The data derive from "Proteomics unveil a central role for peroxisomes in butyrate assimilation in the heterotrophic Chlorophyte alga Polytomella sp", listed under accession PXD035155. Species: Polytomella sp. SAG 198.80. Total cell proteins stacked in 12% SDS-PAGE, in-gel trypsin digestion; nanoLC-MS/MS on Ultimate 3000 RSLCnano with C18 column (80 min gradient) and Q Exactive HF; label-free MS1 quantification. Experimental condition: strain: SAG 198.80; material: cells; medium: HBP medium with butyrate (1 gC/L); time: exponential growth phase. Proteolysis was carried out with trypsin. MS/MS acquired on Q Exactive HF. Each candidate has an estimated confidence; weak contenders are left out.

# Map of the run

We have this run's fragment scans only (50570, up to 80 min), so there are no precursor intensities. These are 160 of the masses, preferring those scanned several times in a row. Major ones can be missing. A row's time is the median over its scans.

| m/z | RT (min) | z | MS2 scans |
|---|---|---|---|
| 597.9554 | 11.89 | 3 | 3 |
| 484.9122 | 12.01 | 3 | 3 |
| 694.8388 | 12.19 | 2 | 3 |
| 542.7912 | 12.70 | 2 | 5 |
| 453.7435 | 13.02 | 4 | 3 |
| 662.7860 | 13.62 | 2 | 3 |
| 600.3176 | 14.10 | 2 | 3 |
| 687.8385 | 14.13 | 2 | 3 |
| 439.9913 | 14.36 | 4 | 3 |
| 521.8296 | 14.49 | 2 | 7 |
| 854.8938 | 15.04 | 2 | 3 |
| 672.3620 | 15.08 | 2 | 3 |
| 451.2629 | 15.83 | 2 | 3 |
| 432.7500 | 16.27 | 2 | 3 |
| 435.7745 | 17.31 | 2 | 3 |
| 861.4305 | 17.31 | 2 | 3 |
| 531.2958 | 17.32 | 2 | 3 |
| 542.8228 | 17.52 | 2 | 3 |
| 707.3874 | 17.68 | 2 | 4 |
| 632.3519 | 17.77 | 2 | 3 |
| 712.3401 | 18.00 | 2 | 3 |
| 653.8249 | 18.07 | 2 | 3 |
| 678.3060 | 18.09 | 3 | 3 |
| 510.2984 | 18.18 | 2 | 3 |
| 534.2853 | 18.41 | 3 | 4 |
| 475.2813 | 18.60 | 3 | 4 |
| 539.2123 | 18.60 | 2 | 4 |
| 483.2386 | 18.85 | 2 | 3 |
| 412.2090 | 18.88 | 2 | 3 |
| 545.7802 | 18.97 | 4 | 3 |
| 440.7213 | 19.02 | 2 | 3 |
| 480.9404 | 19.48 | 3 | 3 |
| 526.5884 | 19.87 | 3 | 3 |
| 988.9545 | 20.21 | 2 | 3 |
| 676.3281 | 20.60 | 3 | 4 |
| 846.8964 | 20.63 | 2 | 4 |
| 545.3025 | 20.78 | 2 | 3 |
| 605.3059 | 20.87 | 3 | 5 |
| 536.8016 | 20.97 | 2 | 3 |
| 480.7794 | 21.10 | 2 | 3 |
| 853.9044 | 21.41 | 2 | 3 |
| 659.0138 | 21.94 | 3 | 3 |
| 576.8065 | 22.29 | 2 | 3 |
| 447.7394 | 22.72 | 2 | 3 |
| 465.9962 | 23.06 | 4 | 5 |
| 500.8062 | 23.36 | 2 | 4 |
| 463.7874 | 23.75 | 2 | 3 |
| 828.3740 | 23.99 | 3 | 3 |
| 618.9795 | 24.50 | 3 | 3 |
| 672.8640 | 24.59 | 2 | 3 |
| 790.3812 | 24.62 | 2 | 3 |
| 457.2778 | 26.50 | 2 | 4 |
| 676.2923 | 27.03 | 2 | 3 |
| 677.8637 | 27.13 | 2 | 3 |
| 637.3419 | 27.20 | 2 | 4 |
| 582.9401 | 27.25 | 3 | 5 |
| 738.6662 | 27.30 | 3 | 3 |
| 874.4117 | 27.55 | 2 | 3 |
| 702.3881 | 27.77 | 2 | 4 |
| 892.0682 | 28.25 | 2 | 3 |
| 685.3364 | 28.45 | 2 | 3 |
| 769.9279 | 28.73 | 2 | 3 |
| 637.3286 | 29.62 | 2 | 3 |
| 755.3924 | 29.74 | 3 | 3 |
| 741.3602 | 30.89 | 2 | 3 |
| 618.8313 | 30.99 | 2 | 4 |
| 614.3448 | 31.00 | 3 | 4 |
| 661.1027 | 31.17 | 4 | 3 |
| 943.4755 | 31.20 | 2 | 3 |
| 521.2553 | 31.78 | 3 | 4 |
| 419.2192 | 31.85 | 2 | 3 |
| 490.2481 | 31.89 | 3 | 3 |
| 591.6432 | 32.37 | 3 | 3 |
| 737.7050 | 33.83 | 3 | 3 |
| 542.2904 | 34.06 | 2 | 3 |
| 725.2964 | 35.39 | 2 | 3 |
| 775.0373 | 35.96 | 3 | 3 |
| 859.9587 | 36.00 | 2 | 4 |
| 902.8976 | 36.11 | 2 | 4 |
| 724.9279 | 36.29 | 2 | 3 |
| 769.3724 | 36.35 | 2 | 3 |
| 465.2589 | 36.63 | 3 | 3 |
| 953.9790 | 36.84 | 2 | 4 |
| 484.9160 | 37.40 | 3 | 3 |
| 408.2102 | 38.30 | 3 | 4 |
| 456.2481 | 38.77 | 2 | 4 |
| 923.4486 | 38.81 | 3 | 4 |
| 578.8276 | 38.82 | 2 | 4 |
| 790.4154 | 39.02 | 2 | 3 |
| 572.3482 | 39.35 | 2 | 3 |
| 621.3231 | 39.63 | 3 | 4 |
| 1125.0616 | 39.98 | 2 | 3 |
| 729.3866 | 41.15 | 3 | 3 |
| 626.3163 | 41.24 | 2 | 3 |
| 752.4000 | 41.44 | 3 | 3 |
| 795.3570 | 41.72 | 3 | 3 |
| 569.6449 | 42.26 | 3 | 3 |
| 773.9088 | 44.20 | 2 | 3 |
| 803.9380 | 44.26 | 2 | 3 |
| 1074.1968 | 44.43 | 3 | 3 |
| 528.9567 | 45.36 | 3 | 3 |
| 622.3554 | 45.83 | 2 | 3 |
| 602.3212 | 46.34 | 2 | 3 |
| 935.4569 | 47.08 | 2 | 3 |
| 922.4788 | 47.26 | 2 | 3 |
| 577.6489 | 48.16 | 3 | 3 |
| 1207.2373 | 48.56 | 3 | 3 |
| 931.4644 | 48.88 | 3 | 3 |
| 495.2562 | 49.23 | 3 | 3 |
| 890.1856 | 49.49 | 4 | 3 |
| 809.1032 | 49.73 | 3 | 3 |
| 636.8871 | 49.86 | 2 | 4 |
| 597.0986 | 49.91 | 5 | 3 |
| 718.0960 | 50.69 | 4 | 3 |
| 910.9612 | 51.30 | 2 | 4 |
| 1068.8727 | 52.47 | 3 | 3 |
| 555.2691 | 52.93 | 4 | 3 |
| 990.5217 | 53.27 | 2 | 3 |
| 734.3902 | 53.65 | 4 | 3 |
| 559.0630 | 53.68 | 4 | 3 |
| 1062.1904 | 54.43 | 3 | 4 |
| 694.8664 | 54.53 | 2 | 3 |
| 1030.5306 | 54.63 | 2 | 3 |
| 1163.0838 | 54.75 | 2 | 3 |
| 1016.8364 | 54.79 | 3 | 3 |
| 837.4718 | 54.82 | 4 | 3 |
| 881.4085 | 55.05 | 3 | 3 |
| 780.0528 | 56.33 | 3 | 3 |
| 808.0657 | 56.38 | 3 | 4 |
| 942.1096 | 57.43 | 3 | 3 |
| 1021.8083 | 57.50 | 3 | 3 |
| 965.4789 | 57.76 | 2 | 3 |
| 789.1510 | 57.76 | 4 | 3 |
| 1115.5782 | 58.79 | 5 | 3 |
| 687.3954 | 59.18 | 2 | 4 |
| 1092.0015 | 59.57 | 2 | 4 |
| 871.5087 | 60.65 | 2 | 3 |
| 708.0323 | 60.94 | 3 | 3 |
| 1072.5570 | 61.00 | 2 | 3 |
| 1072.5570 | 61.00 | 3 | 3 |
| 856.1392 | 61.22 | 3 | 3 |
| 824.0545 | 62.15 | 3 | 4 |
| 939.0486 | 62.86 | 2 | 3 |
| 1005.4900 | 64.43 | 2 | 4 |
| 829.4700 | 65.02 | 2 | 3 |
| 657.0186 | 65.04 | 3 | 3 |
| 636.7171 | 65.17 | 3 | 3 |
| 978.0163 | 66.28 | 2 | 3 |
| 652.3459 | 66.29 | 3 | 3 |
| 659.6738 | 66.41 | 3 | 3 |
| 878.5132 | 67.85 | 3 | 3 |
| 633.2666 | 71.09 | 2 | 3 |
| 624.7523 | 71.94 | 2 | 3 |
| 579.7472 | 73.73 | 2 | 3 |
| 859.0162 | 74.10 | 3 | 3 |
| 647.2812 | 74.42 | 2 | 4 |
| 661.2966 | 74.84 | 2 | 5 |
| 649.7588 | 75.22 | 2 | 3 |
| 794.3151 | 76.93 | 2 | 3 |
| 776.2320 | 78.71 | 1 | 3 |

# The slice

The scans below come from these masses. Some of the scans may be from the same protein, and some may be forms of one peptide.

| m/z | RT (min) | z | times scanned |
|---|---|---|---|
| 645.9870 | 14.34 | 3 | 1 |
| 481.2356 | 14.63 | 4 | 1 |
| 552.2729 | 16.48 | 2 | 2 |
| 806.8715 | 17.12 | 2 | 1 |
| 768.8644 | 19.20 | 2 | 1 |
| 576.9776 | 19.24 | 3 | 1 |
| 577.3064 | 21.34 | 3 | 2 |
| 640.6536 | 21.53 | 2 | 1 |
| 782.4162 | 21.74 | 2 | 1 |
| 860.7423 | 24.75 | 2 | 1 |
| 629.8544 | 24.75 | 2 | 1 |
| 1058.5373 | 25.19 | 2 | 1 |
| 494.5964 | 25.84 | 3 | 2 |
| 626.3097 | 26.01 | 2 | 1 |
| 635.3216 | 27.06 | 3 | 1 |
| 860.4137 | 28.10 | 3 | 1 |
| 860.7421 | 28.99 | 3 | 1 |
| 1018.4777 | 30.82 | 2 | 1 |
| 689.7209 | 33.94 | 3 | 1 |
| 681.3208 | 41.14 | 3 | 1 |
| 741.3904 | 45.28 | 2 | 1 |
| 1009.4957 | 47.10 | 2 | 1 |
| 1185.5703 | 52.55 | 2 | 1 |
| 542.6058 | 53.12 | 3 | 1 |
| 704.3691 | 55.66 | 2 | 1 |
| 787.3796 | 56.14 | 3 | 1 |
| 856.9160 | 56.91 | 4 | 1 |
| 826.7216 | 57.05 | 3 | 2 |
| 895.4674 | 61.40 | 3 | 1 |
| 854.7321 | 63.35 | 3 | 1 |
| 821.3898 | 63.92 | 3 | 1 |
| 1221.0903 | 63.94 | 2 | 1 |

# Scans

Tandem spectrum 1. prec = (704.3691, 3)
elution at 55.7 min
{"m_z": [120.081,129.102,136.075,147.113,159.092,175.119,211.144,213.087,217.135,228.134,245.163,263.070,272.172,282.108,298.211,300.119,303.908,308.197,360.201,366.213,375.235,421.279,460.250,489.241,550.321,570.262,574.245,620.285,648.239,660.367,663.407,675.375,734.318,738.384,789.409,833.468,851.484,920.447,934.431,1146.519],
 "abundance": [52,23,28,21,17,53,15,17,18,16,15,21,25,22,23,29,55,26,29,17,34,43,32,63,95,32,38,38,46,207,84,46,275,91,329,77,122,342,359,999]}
Leading candidate: no reliable match

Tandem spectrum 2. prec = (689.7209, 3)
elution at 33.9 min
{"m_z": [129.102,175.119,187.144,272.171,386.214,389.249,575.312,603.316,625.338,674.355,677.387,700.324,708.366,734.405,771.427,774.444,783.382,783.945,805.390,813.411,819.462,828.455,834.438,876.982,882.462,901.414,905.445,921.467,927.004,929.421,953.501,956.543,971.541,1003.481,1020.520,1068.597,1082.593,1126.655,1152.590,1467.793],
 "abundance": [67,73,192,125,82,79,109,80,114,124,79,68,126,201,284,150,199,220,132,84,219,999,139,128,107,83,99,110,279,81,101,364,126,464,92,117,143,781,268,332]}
Leading candidate: TLTNAVNNLGLKGPVADTLR (firm, 99%)
Interpreted peaks:
  828.455 y8
  1126.655 y11
  956.543 y9
  1467.793 y14
  771.427 y7
  927.004 y18++
  783.945 y15++
  819.462 y16++
  734.405 y14++
  187.144 a2
  575.312 y5
  386.214 y7++
  389.249 y3
  677.387 y13++
  175.119 y1

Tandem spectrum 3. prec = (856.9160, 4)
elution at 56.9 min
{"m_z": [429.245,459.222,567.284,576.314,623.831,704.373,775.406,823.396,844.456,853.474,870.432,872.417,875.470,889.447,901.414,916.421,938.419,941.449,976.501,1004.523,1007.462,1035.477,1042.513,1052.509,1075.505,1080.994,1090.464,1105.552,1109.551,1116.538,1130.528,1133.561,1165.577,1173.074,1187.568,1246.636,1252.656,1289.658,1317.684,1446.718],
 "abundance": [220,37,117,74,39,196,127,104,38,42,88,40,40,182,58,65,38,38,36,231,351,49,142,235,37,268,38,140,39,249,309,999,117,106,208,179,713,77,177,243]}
Leading candidate: none found

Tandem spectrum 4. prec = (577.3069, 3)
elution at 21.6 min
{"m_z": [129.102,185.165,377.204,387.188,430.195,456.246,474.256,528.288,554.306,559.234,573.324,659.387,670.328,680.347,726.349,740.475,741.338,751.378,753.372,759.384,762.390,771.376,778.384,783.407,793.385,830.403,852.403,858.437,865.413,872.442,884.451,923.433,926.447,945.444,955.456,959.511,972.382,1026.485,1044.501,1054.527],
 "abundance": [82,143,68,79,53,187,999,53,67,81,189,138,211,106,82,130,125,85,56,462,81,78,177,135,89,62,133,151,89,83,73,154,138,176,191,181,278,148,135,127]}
Leading candidate: IVN(deam)GKEETVWVPTEK (good, 85%); alternatively anything else (speculative, 15%)
Interpreted peaks:
  474.256 y4
  759.384 y13++
  573.324 y5
  456.246 y4-H2O
  959.511 y8
  185.165 a2
  783.407 b14-H2O++
  872.442 b8
  129.102 y1-H2O
  387.188 internal KEE
  771.376 b7
  377.204 y3
  753.372 b7-H2O
  430.195 internal N(deam)GKE

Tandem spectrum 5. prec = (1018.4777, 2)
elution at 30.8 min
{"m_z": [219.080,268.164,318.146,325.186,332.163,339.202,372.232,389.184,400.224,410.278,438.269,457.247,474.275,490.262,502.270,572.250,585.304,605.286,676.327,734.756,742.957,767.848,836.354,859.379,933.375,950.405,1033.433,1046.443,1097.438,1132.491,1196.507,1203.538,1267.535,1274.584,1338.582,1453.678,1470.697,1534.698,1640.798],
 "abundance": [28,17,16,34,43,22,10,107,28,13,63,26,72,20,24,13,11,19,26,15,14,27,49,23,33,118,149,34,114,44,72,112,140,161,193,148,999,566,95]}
Leading candidate: M(ox)ALGLPVAAVM(ox)NC(cam)ADNTGAK (good, 90%)
Interpreted peaks:
  1470.697 y15-CH4SO
  1534.698 y15
  1338.582 y13
  1274.584 y13-CH4SO
  1033.433 y10-CH4SO
  1267.535 y12
  950.405 y9
  1097.438 y10
  1203.538 y12-CH4SO
  389.184 b4
  1640.798 y17-CH4SO
  474.275 a5
  1196.507 y11
  438.269 b5-CH4SO
  836.354 y8
  332.163 b3
  325.186 b4-CH4SO
  933.375 y9-NH3
  219.080 b2
  767.848 y15++
  676.327 y7
  502.270 b5
  339.202 internal PVAA
  490.262 y5
  605.286 y6
  268.164 b3-CH4SO
  318.146 internal AVM(ox)
  585.304 internal PVAAVM(ox)

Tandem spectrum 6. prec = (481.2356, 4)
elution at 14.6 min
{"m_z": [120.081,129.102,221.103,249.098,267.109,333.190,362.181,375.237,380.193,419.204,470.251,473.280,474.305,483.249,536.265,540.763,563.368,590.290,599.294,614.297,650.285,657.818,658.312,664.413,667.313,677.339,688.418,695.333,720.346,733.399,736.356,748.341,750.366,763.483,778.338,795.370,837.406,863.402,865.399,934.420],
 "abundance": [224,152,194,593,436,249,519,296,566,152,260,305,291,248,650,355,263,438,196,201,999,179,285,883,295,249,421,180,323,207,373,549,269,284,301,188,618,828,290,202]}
Leading candidate: EHLIDSFDKTHEHWK (firm, 99%)
Interpreted peaks:
  837.406 y6
  249.098 b2-H2O
  380.193 b3
  362.181 b3-H2O
  590.290 b5-H2O
  267.109 b2
  736.356 y5
  540.763 y8++
  470.251 y3
  677.339 b6-H2O
  333.190 y2
  483.249 y7++
  120.081 Imm-F
  614.297 y9++
  599.294 y4
  795.370 b13++
  695.333 b6
  657.818 y10++
  419.204 y6++
  129.102 y1-H2O

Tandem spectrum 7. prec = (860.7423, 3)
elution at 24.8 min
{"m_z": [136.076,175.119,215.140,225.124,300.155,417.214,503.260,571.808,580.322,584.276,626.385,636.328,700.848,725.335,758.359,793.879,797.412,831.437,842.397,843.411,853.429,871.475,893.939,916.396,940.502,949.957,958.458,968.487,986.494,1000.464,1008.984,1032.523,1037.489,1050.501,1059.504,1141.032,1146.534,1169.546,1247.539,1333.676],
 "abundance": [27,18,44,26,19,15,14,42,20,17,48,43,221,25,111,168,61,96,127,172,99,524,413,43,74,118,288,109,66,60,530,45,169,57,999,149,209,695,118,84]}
Leading candidate: ELGYTTETVADEERN(deam)AGLGNGGLGR (good, 85%); alternatively ELGYTTETVADEERNAGLGN(deam)GGLGR (speculative, 15%)
Localization is not certain.
Interpreted peaks for the first candidate:
  1059.504 y21++
  1169.546 y23++
  1008.984 y20++
  871.475 y10
  893.939 y18++
  958.458 y19++
  700.848 y14++
  843.411 y17++
  793.879 y16++
  1141.032 y22++
  949.957 y19-NH3++
  758.359 y15++
  986.494 y11
  1000.464 y20-NH3++
  1050.501 y21-H2O++
  215.140 a2
  636.328 y13++
  571.808 y12++
  136.076 Imm-Y
  225.124 b2-H2O
  300.155 b3
  175.119 y1

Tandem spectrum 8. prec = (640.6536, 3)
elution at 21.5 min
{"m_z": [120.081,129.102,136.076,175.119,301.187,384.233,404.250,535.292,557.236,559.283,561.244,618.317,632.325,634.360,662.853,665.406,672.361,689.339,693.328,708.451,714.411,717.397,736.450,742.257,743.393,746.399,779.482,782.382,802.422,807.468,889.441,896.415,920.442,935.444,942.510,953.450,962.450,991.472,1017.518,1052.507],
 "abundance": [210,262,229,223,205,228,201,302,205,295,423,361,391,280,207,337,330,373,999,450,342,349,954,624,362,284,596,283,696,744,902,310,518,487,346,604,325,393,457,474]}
Leading candidate: LNRLPAAAC(cam)GDM(ox)VMASVK (firm, 98%)
Interpreted peaks:
  693.328 b13++
  736.450 b7
  889.441 y9-CH4SO
  807.468 b8
  953.450 y9
  779.482 a8
  935.444 y9-H2O
  708.451 a7
  717.397 y7-CH4SO
  665.406 b6
  896.415 y8
  535.292 y5
  634.360 y6
  129.102 y1-H2O
  384.233 b3
  557.236 y10++
  404.250 y4

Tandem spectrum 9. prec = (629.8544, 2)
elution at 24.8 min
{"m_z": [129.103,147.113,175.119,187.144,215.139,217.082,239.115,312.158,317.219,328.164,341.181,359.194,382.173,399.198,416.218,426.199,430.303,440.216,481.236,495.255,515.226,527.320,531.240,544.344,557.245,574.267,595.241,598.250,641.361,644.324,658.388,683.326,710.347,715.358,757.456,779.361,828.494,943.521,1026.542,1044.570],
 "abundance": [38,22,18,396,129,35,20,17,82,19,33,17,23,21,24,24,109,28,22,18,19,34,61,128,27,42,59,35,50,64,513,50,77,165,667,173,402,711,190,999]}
Leading candidate: TLTN(deam)AVNNLGLK (firm, 99%)
Interpreted peaks:
  1044.570 y10
  943.521 y9
  757.456 y7
  658.388 y6
  828.494 y8
  187.144 a2
  715.358 b7
  215.139 b2
  544.344 y5
  430.303 y4
  317.219 y3
  641.361 y6-NH3
  129.103 y1-H2O
  217.082 internal TN(deam)
  527.320 y5-NH3
  147.113 y1
  399.198 internal AVNN
  328.164 internal VNN

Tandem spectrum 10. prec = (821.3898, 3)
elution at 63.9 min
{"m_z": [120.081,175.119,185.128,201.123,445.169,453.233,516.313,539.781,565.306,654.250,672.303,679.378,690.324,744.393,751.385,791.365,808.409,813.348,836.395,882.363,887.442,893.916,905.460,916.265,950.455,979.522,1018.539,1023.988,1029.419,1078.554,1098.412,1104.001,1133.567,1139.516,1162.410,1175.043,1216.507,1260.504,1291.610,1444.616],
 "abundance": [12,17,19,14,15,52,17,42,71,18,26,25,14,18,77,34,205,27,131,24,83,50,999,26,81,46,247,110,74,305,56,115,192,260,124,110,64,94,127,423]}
Leading candidate: LAAC(cam)FLDSMANLDLPGWGYGIR, carrying a sodium ion in place of a proton (+21.982 Da) at an undetermined site (good, 90%)
Interpreted peaks:
  905.460 y8
  1444.616 b13
  1139.516 y20++
  1018.539 y9
  808.409 y7
  1133.567 y10
  1104.001 y19++
  1023.988 y18++
  1175.043 y21++
  950.455 y17++
  751.385 y6
  565.306 y5
  1216.507 b11
  453.233 y8++
  893.916 y16++
  813.348 b7
  185.128 b2
  175.119 y1
  120.081 Imm-F

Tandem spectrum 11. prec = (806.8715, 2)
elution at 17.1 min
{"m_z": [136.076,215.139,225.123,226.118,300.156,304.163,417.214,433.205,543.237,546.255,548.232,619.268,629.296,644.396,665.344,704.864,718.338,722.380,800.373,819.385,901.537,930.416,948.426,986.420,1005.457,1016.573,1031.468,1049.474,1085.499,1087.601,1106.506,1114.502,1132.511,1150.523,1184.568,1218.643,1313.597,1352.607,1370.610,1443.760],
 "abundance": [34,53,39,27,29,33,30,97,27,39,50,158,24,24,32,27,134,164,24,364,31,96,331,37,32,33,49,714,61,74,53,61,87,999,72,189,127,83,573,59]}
Leading candidate: ELGYTTETVADEER (firm, 99%)
Interpreted peaks:
  1150.523 y10
  1049.474 y9
  1370.610 y12
  819.385 y7
  948.426 y8
  619.268 y5
  718.338 y6
  1313.597 y11
  433.205 y3
  930.416 y8-H2O
  1132.511 y10-H2O
  1352.607 y12-H2O
  215.139 a2
  548.232 y4
  1031.468 y9-H2O
  225.123 b2-H2O
  546.255 b5-H2O
  136.076 Imm-Y
  304.163 y2
  300.156 b3

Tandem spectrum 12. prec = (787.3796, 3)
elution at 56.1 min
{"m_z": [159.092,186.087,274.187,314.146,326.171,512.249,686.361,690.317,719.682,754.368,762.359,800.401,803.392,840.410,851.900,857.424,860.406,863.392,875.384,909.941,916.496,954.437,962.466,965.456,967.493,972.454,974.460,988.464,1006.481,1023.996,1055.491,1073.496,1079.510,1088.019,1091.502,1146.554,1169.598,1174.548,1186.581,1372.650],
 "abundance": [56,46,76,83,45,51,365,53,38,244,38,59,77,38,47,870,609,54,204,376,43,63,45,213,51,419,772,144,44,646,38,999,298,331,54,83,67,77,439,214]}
Leading candidate: GQQVEVPDIWLTDGNPWEVR, carrying a sodium ion in place of a proton (+21.982 Da) at an undetermined site (good, 90%)
Interpreted peaks:
  1073.496 y9
  857.424 y7
  974.460 y16++
  1023.996 y17++
  860.406 y14++
  1186.581 y10
  972.454 y8
  909.941 y15++
  686.361 y5
  1088.019 y18++
  1079.510 y18-NH3++
  1372.650 y11
  965.456 y16-H2O++
  875.384 b8
  988.464 b9
  314.146 b3
  1146.554 a10
  1174.548 b10
  274.187 y2
  954.437 y8-H2O
  800.401 y6
  159.092 Imm-W
  512.249 internal PWEV
  851.900 y14-NH3++
  186.087 b2
  326.171 internal EVP
  1055.491 y9-H2O

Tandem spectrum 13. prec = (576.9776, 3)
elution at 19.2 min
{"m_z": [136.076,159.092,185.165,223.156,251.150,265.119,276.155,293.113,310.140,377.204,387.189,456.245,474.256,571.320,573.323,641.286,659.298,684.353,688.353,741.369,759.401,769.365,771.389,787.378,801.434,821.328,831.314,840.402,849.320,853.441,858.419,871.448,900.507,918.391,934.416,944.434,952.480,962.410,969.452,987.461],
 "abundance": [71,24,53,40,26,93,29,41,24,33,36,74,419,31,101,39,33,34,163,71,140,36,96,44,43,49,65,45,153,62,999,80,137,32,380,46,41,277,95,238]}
Against scan 4, the neutral mass is about 0.99 Da lighter. The peaks in common include scan 4's y3, y4 and y5. Moved by the same mass: scan 4's b8 to 871.448.
Leading candidate: IVNGKEETVWVPTEK (good, 90%)
Interpreted peaks:
  474.256 y4
  759.401 y6
  573.323 y5
  871.448 b8
  456.245 y4-H2O
  853.441 b8-H2O
  185.165 a2
  387.189 internal KEE
  377.204 y3
  276.155 y2
  159.092 Imm-W

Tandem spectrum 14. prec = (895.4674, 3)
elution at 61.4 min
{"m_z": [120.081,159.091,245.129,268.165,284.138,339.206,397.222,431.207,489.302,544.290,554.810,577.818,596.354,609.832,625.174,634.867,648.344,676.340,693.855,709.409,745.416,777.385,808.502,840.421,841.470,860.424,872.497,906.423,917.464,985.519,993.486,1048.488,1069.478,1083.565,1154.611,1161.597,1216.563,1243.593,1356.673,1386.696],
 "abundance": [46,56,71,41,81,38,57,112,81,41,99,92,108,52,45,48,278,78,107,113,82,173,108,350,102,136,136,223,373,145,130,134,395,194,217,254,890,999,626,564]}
Leading candidate: ELPPRDYLVALTVFYEEPTGAFR picked at isotope +1 (good, 90%)
Interpreted peaks:
  1216.563 y10
  1069.478 y9
  648.344 y6
  906.423 y8
  1154.611 b10
  1083.565 b9
  777.385 y7
  577.818 b10++
  120.081 Imm-F

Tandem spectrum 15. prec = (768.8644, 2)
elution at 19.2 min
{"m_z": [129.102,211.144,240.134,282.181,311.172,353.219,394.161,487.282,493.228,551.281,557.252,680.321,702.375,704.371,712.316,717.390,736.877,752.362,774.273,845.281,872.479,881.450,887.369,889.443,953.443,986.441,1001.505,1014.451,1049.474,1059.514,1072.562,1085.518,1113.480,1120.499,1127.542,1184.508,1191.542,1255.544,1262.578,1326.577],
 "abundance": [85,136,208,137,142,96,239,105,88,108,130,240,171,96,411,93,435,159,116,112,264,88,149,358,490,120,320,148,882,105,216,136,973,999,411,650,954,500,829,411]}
Relative to scan 8, this peptide measures about 383.22 Da lighter. The peaks in common include scan 8's y9. Moved by the same mass: scan 8's b6 to 282.181 (b3 here), b7 to 353.219 (b4 here).
Leading candidate: LPAAAC(cam)GDMVM(ox)ASVK (firm, 98%)
Interpreted peaks:
  1113.480 y10
  1191.542 y12-CH4SO
  1049.474 y10-CH4SO
  1262.578 y13-CH4SO
  1184.508 y11
  1255.544 y12
  953.443 y9
  712.316 y14++
  1326.577 y13
  889.443 y9-CH4SO
  680.321 y14-CH4SO++
  240.134 internal PAA
  887.369 b9
  311.172 internal PAAA
  282.181 b3
  211.144 b2
  986.441 b10
  551.281 y5
  487.282 y5-CH4SO
  353.219 b4
  717.390 y7-CH4SO
  129.102 y1-H2O

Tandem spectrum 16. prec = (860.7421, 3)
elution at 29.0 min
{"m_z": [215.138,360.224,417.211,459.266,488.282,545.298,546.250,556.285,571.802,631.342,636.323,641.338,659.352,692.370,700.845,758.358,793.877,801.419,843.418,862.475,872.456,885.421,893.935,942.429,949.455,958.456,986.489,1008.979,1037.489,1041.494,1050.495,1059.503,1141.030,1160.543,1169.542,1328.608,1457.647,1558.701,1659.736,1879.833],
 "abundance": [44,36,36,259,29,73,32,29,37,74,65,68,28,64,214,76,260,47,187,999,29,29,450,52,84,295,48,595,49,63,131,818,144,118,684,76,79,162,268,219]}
Same precursor as scan 7, but 4 min later. A modification may sit on another residue here, which would move the fragments between the two sites. Shared peaks include that scan's y16++, y17++, y18++, y19++, y20++, y21++, y22++ and y23++.
Leading candidate: ELGYTTETVADEERNAGLGN(deam)GGLGR (good, 95%)
Interpreted peaks:
  1059.503 y21++
  1169.542 y23++
  1008.979 y20++
  893.935 y18++
  958.456 y19++
  793.877 y16++
  459.266 y5
  700.845 y14++
  843.418 y17++
  1141.030 y22++
  1050.495 y21-H2O++
  1160.543 y23-H2O++
  949.455 y19-H2O++
  758.358 y15++
  636.323 y13++
  986.489 y11
  801.419 y9
  215.138 a2
  571.802 y12++
  546.250 b5-H2O
  872.456 y10
  885.421 y18-NH3++

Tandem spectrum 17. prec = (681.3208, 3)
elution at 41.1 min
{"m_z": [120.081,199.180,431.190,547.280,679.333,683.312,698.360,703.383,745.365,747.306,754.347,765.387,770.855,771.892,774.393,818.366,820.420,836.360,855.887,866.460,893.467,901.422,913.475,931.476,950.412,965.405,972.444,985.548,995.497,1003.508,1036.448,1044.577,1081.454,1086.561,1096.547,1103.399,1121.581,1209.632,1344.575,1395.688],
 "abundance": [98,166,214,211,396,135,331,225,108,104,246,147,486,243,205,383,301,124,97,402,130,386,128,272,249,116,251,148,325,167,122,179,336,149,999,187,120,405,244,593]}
Leading candidate: no reliable match

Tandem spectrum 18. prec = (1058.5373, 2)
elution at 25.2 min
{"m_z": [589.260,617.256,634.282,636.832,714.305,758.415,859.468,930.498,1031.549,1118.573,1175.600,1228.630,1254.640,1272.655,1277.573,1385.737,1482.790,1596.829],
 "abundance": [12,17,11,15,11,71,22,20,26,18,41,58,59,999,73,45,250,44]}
Leading candidate: AVAYDNPIPGSTATPTTGNLR (firm, 99%)
Interpreted peaks:
  1272.655 y13
  1482.790 y15
  758.415 y7
  1254.640 y13-H2O
  1385.737 y14
  1596.829 y16
  1175.600 y12
  1031.549 y10
  859.468 y8
  930.498 y9
  1118.573 y11
  617.256 b6-NH3
  636.832 y13++
  714.305 b7-NH3
  634.282 b6

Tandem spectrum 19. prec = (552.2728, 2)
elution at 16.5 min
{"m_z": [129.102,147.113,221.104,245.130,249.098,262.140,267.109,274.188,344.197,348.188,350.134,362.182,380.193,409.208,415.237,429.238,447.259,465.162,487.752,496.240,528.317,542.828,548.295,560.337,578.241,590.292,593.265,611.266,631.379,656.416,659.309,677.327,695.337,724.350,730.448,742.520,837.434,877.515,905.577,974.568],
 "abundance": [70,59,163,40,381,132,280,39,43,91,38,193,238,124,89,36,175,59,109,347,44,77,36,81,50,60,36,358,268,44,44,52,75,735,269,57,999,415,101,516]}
Relative to scan 6, the neutral mass is about 818.38 Da lighter. The peaks in common include that scan's b2, b3 and b6.
Leading candidate: EHLIDSFDK (firm, 99%)
Interpreted peaks:
  837.434 y7
  724.350 y6
  249.098 b2-H2O
  611.266 y5
  496.240 y4
  267.109 b2
  380.193 b3
  362.182 b3-H2O
  262.140 y2
  409.208 y3
  487.752 y8++
  695.337 b6
  129.102 y1-H2O
  590.292 b5-H2O
  465.162 internal DSFD
  147.113 y1
  677.327 b6-H2O
  350.134 internal DSF
  429.238 internal LIDS
Another precursor seems to contribute: KPFVAIVGGSK, 2+, precursor 551.84. Ions: y4 348.188, y5 447.259, y6 560.337, y7 631.379, b6 656.416, y8 730.448, y9 877.515, y10 974.568

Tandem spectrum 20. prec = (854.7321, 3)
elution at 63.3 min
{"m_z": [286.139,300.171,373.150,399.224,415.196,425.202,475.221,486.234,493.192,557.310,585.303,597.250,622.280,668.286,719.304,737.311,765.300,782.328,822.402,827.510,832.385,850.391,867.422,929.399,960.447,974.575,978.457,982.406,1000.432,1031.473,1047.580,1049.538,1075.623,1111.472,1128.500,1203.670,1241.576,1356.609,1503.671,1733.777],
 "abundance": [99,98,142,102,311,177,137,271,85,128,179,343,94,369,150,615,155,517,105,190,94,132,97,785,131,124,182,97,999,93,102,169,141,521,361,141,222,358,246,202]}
Leading candidate: LWDAVPFTEFDLQAFNAGDYDK (firm, 99%)
Interpreted peaks:
  1000.432 y9
  929.399 y8
  737.311 internal PFTEFD
  1111.472 y10-NH3
  782.328 y7
  668.286 y6
  1128.500 y10
  1356.609 y12
  597.250 y5
  415.196 b3
  486.234 b4
  1503.671 y13
  1241.576 y11
  1733.777 y15
  585.303 b5
  425.202 y3
  765.300 y7-NH3
  373.150 internal WDA
  475.221 internal PFTE
  557.310 a5
  286.139 internal DAV
  300.171 b2
  493.192 internal TEFD

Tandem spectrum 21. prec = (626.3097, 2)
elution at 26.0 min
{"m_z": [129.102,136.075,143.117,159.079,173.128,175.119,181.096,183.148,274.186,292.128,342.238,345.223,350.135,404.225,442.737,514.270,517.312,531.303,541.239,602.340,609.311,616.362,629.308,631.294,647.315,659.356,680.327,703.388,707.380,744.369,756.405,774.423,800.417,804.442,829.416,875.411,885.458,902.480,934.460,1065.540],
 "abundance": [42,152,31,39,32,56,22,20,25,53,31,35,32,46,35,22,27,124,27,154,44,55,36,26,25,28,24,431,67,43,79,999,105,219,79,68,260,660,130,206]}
Leading candidate: DAYQATAWAVR (firm, 99%)
Interpreted peaks:
  774.423 y7
  902.480 y8
  703.388 y6
  885.458 y8-NH3
  1065.540 y9
  602.340 y5
  136.075 Imm-Y
  531.303 y4
  756.405 y7-H2O
  175.119 y1
  292.128 internal YQ
  159.079 a2
  345.223 y3
  442.737 y8-H2O++
  350.135 b3
  274.186 y2
  514.270 y4-NH3

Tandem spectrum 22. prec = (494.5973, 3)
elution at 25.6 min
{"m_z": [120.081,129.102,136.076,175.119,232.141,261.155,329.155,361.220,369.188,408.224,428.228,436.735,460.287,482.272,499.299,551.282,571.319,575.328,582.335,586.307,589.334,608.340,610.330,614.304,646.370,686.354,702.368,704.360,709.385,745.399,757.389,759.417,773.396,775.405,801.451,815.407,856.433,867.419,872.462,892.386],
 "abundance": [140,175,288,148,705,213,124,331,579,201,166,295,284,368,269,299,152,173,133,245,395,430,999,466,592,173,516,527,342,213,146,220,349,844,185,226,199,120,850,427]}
Leading candidate: RPDIQYTISFGGK (firm, 99%)
Interpreted peaks:
  610.330 b5
  369.188 b3
  608.340 y6
  482.272 b4
  773.396 b6
  709.385 y7
  136.076 Imm-Y
  261.155 y3
  745.399 a6
  408.224 y4
  856.433 b7-H2O
  129.102 y1-H2O
  120.081 Imm-F
  582.335 a5

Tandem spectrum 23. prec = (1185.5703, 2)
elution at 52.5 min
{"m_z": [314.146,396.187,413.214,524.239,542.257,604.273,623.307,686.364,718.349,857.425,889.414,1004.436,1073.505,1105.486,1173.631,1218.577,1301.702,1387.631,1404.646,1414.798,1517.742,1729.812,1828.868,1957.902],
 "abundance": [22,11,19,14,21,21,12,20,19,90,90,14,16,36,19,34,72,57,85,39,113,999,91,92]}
Leading candidate: GQQVEVPDIWLTDGNPW(diox)EVR (fair, 80%); alternatively anything else (speculative, 20%)
Interpreted peaks:
  1729.812 y14
  1517.742 y12
  1957.902 y16
  1828.868 y15
  889.414 y7
  1404.646 y11
  1387.631 y11-NH3
  1105.486 y9
  1218.577 y10
  314.146 b3
  542.257 b5
  604.273 y4-NH3
  413.214 b4
  718.349 y5
  524.239 b5-H2O
  1004.436 y8
  623.307 b6-H2O
  396.187 b4-NH3

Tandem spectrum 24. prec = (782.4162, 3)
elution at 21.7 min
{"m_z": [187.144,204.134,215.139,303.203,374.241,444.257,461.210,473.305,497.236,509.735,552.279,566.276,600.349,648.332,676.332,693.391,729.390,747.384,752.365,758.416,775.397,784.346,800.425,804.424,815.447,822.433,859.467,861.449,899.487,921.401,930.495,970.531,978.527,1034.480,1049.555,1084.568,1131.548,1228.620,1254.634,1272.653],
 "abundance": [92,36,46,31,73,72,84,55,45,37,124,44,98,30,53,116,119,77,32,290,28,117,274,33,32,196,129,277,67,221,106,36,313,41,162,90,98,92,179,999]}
Leading candidate: VKAVAYDNPIPGSTATPTTGNLR picked at isotope +2 (tentative, 60%); alternatively anything else (tentative, 40%)
Interpreted peaks:
  1272.653 y13
  758.416 y7
  861.449 b8
  1254.634 y13-H2O
  859.467 y8
  729.390 b7-H2O
  930.495 y9
  648.332 b13-NH3++

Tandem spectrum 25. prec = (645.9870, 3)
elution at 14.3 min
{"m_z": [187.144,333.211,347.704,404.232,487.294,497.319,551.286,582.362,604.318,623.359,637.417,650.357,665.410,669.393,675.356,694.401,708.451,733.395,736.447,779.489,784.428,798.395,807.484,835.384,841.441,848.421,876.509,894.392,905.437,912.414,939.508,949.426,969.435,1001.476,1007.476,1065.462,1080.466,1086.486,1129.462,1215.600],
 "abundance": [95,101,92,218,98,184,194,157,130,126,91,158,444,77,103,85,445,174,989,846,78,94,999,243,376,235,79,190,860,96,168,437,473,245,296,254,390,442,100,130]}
Compared with scan 8, this peptide measures about 16.00 Da heavier. The peaks in common include scan 8's b6, b7 and b8. Moved by the same mass: scan 8's y5 to 551.286, y6 to 650.357, y8 to 912.414, y9 to 969.435.
Leading candidate: LNRLPAAAC(cam)GDM(ox)VM(ox)ASVK (firm, 99%)
Interpreted peaks:
  807.484 b8
  736.447 b7
  905.437 y9-CH4SO
  779.489 a8
  969.435 y9
  708.451 a7
  665.410 b6
  848.421 y8-CH4SO
  551.286 y5
  497.319 b4
  733.395 y7-CH4SO
  650.357 y6
  333.211 y3
  1129.462 y10
  912.414 y8
  637.417 a6

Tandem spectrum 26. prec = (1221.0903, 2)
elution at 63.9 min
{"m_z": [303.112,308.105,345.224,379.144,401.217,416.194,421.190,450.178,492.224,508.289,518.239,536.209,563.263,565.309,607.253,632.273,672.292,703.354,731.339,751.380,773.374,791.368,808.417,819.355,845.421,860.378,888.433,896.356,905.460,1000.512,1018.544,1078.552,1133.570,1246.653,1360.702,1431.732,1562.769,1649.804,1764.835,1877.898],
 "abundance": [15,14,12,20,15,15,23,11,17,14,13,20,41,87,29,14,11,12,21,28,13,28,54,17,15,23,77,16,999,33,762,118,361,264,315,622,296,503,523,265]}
Leading candidate: LAAC(cam)FLDSMANLDLPGWGYGIR picked at isotope +1 (firm, 99%)
Interpreted peaks:
  905.460 y8
  1018.544 y9
  1431.732 y13
  1764.835 y16
  1649.804 y15
  1133.570 y10
  1360.702 y12
  1562.769 y14
  1877.898 y17
  1246.653 y11
  565.309 y5
  888.433 y8-NH3
  808.417 y7
  563.263 b5
  791.368 b7
  751.380 y6
  421.190 internal C(cam)FL
  379.144 internal AC(cam)F
  492.224 internal AC(cam)FL
  303.112 internal AAC(cam)
  416.194 b4
  308.105 internal C(cam)F
  508.289 y4
  345.224 y3
  450.178 internal AAC(cam)F

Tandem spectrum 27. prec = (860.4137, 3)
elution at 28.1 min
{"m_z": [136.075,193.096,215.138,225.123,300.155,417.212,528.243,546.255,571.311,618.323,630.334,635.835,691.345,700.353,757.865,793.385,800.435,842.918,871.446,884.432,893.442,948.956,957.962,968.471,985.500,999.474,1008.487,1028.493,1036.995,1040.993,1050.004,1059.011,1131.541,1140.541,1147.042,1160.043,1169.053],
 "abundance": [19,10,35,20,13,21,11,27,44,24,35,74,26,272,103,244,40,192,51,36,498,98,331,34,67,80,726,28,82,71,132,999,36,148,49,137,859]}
Relative to scan 16, this peptide measures about 0.99 Da lighter. Shifted by that mass, divided by the ion's charge: that scan's y9 to 800.435, y12++ to 571.311, y13++ to 635.835, y14++ to 700.353, y15++ to 757.865.
Leading candidate: ELGYTTETVADEERNAGLGNGGLGR (firm, 99%)
Interpreted peaks:
  1059.011 y21++
  1169.053 y23++
  1008.487 y20++
  893.442 y18++
  957.962 y19++
  700.353 y14++
  793.385 y16++
  842.918 y17++
  1140.541 y22++
  1160.043 y23-H2O++
  1050.004 y21-H2O++
  757.865 y15++
  948.956 y19-H2O++
  999.474 y20-H2O++
  635.835 y13++
  571.311 y12++
  800.435 y9
  884.432 y18-H2O++
  1131.541 y22-H2O++
  215.138 a2
  630.334 y7
  546.255 b5-H2O
  691.345 y14-H2O++
  225.123 b2-H2O
  136.075 Imm-Y
  300.155 b3

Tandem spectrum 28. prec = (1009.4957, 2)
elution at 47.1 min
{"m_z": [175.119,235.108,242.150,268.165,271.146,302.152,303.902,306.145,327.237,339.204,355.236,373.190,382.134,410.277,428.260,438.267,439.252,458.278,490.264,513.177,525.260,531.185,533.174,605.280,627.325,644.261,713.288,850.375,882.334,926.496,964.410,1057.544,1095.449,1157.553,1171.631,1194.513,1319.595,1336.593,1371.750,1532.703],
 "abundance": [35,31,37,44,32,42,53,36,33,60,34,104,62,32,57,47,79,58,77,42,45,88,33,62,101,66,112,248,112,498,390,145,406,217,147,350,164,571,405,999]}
Leading candidate: MALGLPVAAVMNC(pam)ADNTGAK (tentative, 40%); alternatively anything else (tentative, 60%)
Interpreted peaks:
  1532.703 y15
  1336.593 y13
  1095.449 y10
  964.410 y9
  1194.513 y11
  850.375 y8
  1319.595 y13-NH3
  373.190 b4
  490.264 y5
  605.280 y6
  339.204 internal PVAA
  438.267 internal PVAAV
  268.165 internal GLP
  302.152 internal AVM
  242.150 internal ALG

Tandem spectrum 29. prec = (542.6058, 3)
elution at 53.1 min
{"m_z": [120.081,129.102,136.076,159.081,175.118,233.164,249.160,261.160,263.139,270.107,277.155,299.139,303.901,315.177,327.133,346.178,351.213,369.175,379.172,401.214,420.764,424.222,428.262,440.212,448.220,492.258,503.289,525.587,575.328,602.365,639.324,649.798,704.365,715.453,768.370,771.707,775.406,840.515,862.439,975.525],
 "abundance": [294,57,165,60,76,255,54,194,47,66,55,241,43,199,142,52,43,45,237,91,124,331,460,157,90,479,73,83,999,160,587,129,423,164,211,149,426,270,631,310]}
Leading candidate: FIYYLSAEFLM(ox)GR (firm, 99%)
Interpreted peaks:
  575.328 y5-CH4SO
  862.439 y8-CH4SO
  639.324 y5
  492.258 y4
  428.262 y4-CH4SO
  775.406 y7-CH4SO
  704.365 y6-CH4SO
  424.222 b3
  975.525 y9-CH4SO
  120.081 Imm-F
  233.164 a2
  379.172 y3
  768.370 y6
  315.177 y3-CH4SO
  261.160 b2
  136.076 Imm-Y
  175.118 y1

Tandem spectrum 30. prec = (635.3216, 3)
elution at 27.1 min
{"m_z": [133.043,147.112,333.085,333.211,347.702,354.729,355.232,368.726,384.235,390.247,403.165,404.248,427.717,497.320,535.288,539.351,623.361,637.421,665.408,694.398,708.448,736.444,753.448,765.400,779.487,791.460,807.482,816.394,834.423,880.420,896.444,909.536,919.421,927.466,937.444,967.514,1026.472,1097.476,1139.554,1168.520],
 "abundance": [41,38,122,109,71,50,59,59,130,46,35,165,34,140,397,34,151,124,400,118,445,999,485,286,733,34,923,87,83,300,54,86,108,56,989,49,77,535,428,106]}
Compared with scan 8, the neutral mass is about 16.00 Da lighter. Shared peaks include scan 8's b3, b6, b7, b8, y4 and y5. Moved by the same mass: scan 8's y8 to 880.420, y9 to 937.444.
Leading candidate: LNRLPAAAC(cam)GDMVMASVK (firm, 99%)
Interpreted peaks:
  736.444 b7
  937.444 y9
  807.482 b8
  779.487 a8
  1097.476 y10
  708.448 a7
  1139.554 b11
  665.408 b6
  535.288 y5
  880.420 y8
  765.400 y7
  404.248 y4
  497.320 b4
  384.235 b3
  333.085 internal C(cam)GD
  333.211 y3
  1168.520 y11
  368.726 b7++
  967.514 b9
  133.043 Imm-C(cam)
  147.112 y1
  403.165 internal GDMV

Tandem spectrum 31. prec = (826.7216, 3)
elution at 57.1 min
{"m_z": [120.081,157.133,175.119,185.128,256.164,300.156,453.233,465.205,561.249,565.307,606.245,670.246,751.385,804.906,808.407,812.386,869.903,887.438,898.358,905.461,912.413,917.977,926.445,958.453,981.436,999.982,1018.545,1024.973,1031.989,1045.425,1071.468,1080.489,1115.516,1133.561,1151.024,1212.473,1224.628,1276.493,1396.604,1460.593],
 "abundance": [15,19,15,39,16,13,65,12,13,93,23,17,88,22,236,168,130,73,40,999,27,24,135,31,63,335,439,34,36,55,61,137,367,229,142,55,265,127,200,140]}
Against scan 10, the neutral mass is about 16.00 Da heavier. Shared peaks include scan 10's y1, y5, y6, y7, y8, y8++, y9 and y10. Shifted by that mass, divided by the ion's charge: that scan's b13 to 1460.593, y17++ to 958.453, y18++ to 1031.989.
Leading candidate: LAAC(cam)FLDSM(ox)ANLDLPGWGYGIR plus a sodium ion in place of a proton (+21.982 Da), site not determined (good, 90%)
Interpreted peaks:
  905.461 y8
  1018.545 y9
  999.982 y18-CH4SO++
  808.407 y7
  1133.561 y10
  1396.604 b13-CH4SO
  1460.593 b13
  926.445 y17-CH4SO++
  565.307 y5
  751.385 y6
  453.233 y8++
  185.128 b2
  1031.989 y18++
  958.453 y17++
  157.133 a2
  256.164 b3
  175.119 y1
  120.081 Imm-F

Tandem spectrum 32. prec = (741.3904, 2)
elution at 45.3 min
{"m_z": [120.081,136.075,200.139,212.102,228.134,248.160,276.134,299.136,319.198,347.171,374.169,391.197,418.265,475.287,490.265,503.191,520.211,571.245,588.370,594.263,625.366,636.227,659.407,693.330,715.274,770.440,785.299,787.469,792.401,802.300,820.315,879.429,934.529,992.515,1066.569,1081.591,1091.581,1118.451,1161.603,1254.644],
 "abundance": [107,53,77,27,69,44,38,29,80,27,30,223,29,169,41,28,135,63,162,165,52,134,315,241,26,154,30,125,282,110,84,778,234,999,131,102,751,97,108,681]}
Leading candidate: NLYVISVVGW(diox)GSR (good, 85%); alternatively anything else (speculative, 15%)
Interpreted peaks:
  992.515 y9
  879.429 y8
  1091.581 y10
  1254.644 y11
  792.401 y7
  693.330 y6
  391.197 b3
  594.263 y5
  520.211 y4-NH3
  200.139 a2
  228.134 b2
  136.075 Imm-Y
  490.265 b4
  374.169 b3-NH3
  347.171 y6++

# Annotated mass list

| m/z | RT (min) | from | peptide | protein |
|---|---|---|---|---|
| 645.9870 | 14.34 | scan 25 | LNRLPAAAC(cam)GDM(ox)VM(ox)ASVK | 60S ribosomal protein L23 (A0A7S0YIV3) |
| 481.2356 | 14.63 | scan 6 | EHLIDSFDKTHEHWK | Alpha-1,4 glucan phosphorylase (A0A7S0V133) |
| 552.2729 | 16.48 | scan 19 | EHLIDSFDK | Alpha-1,4 glucan phosphorylase (A0A7S0V133) |
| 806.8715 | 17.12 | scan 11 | ELGYTTETVADEER | Alpha-1,4 glucan phosphorylase (A0A7S0V133) |
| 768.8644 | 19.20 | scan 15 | LPAAAC(cam)GDMVM(ox)ASVK | 60S ribosomal protein L23 (A0A7S0YIV3) |
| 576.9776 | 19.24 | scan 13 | IVNGKEETVWVPTEK | Alpha-1,4 glucan phosphorylase (A0A7S0V133) |
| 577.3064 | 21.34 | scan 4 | IVN(deam)GKEETVWVPTEK | Alpha-1,4 glucan phosphorylase (A0A7S0V133) |
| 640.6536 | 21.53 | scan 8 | LNRLPAAAC(cam)GDM(ox)VMASVK | 60S ribosomal protein L23 (A0A7S0YIV3) |
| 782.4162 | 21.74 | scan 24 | VKAVAYDNPIPGSTATPTTGNLR picked at isotope +2 (uncertain) | Alpha-1,4 glucan phosphorylase (A0A7S0V133), if the peptide is right |
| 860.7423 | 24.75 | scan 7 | ELGYTTETVADEERN(deam)AGLGNGGLGR (site uncertain) | Alpha-1,4 glucan phosphorylase (A0A7S0V133) |
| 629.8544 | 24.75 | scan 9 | TLTN(deam)AVNNLGLK | Alpha-1,4 glucan phosphorylase (A0A7S0V133) |
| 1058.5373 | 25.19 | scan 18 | AVAYDNPIPGSTATPTTGNLR | Alpha-1,4 glucan phosphorylase (A0A7S0V133) |
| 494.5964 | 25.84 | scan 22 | RPDIQYTISFGGK | Alpha-1,4 glucan phosphorylase (A0A7S0V133) |
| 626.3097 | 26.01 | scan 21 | DAYQATAWAVR | Alpha-1,4 glucan phosphorylase (A0A7S0V133) |
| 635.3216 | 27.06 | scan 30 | LNRLPAAAC(cam)GDMVMASVK | 60S ribosomal protein L23 (A0A7S0YIV3) |
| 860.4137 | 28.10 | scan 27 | ELGYTTETVADEERNAGLGNGGLGR | Alpha-1,4 glucan phosphorylase (A0A7S0V133) |
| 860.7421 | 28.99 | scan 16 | ELGYTTETVADEERNAGLGN(deam)GGLGR | Alpha-1,4 glucan phosphorylase (A0A7S0V133) |
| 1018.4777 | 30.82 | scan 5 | M(ox)ALGLPVAAVM(ox)NC(cam)ADNTGAK | 60S ribosomal protein L23 (A0A7S0YIV3) |
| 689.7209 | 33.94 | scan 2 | TLTNAVNNLGLKGPVADTLR | Alpha-1,4 glucan phosphorylase (A0A7S0V133) |
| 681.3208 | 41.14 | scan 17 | unassigned | - |
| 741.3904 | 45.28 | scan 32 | NLYVISVVGW(diox)GSR | 60S ribosomal protein L23 (A0A7S0YIV3) |
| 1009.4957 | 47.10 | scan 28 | MALGLPVAAVMNC(pam)ADNTGAK (only a guess) | 60S ribosomal protein L23 (A0A7S0YIV3), if the peptide is right |
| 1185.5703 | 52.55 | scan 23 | GQQVEVPDIWLTDGNPW(diox)EVR (uncertain) | Alpha-1,4 glucan phosphorylase (A0A7S0V133), if the peptide is right |
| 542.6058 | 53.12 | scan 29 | FIYYLSAEFLM(ox)GR | Alpha-1,4 glucan phosphorylase (A0A7S0V133) |
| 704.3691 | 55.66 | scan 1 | unassigned | - |
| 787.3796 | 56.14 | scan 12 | GQQVEVPDIWLTDGNPWEVR plus a sodium ion in place of a proton (+21.982 Da), site not determined | Alpha-1,4 glucan phosphorylase (A0A7S0V133) |
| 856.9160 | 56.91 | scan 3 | unassigned | - |
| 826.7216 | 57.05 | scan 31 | LAAC(cam)FLDSM(ox)ANLDLPGWGYGIR + a sodium ion in place of a proton (+21.982 Da) (site open) | Alpha-1,4 glucan phosphorylase (A0A7S0V133) |
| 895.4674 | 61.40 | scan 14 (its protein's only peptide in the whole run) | ELPPRDYLVALTVFYEEPTGAFR picked at isotope +1 | Translocon-associated protein subunit alpha (A0A7S0YXF5) (rests on one peptide) |
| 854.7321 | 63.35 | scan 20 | LWDAVPFTEFDLQAFNAGDYDK | Alpha-1,4 glucan phosphorylase (A0A7S0V133) |
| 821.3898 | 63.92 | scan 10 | LAAC(cam)FLDSMANLDLPGWGYGIR, carrying a sodium ion in place of a proton (+21.982 Da) at an undetermined site | Alpha-1,4 glucan phosphorylase (A0A7S0V133) |
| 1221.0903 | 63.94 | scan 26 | LAAC(cam)FLDSMANLDLPGWGYGIR picked at isotope +1 | Alpha-1,4 glucan phosphorylase (A0A7S0V133) |

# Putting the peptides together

- Scans 2, 4, 6, 7, 9, 10, 11, 12, 13, 16, 18, 19, 20, 21, 22, 26, 27, 29 and 31: 14 peptides of Alpha-1,4 glucan phosphorylase (PPAR00522_LOCUS10682, A0A7S0V133, Polytomella parva). These scans cover residues 84-109, 115-194, 208-240, 245-259 and 262-304 of its 879 residues. Scans 23 and 24 may belong here too.
- Scans 5, 8, 15, 25, 30 and 32: 4 peptides of 60S ribosomal protein L23 (PPAR00522_LOCUS13739, A0A7S0YIV3, Polytomella parva). These scans cover residues 16-66 of its 140 residues. Scan 28 may belong here too.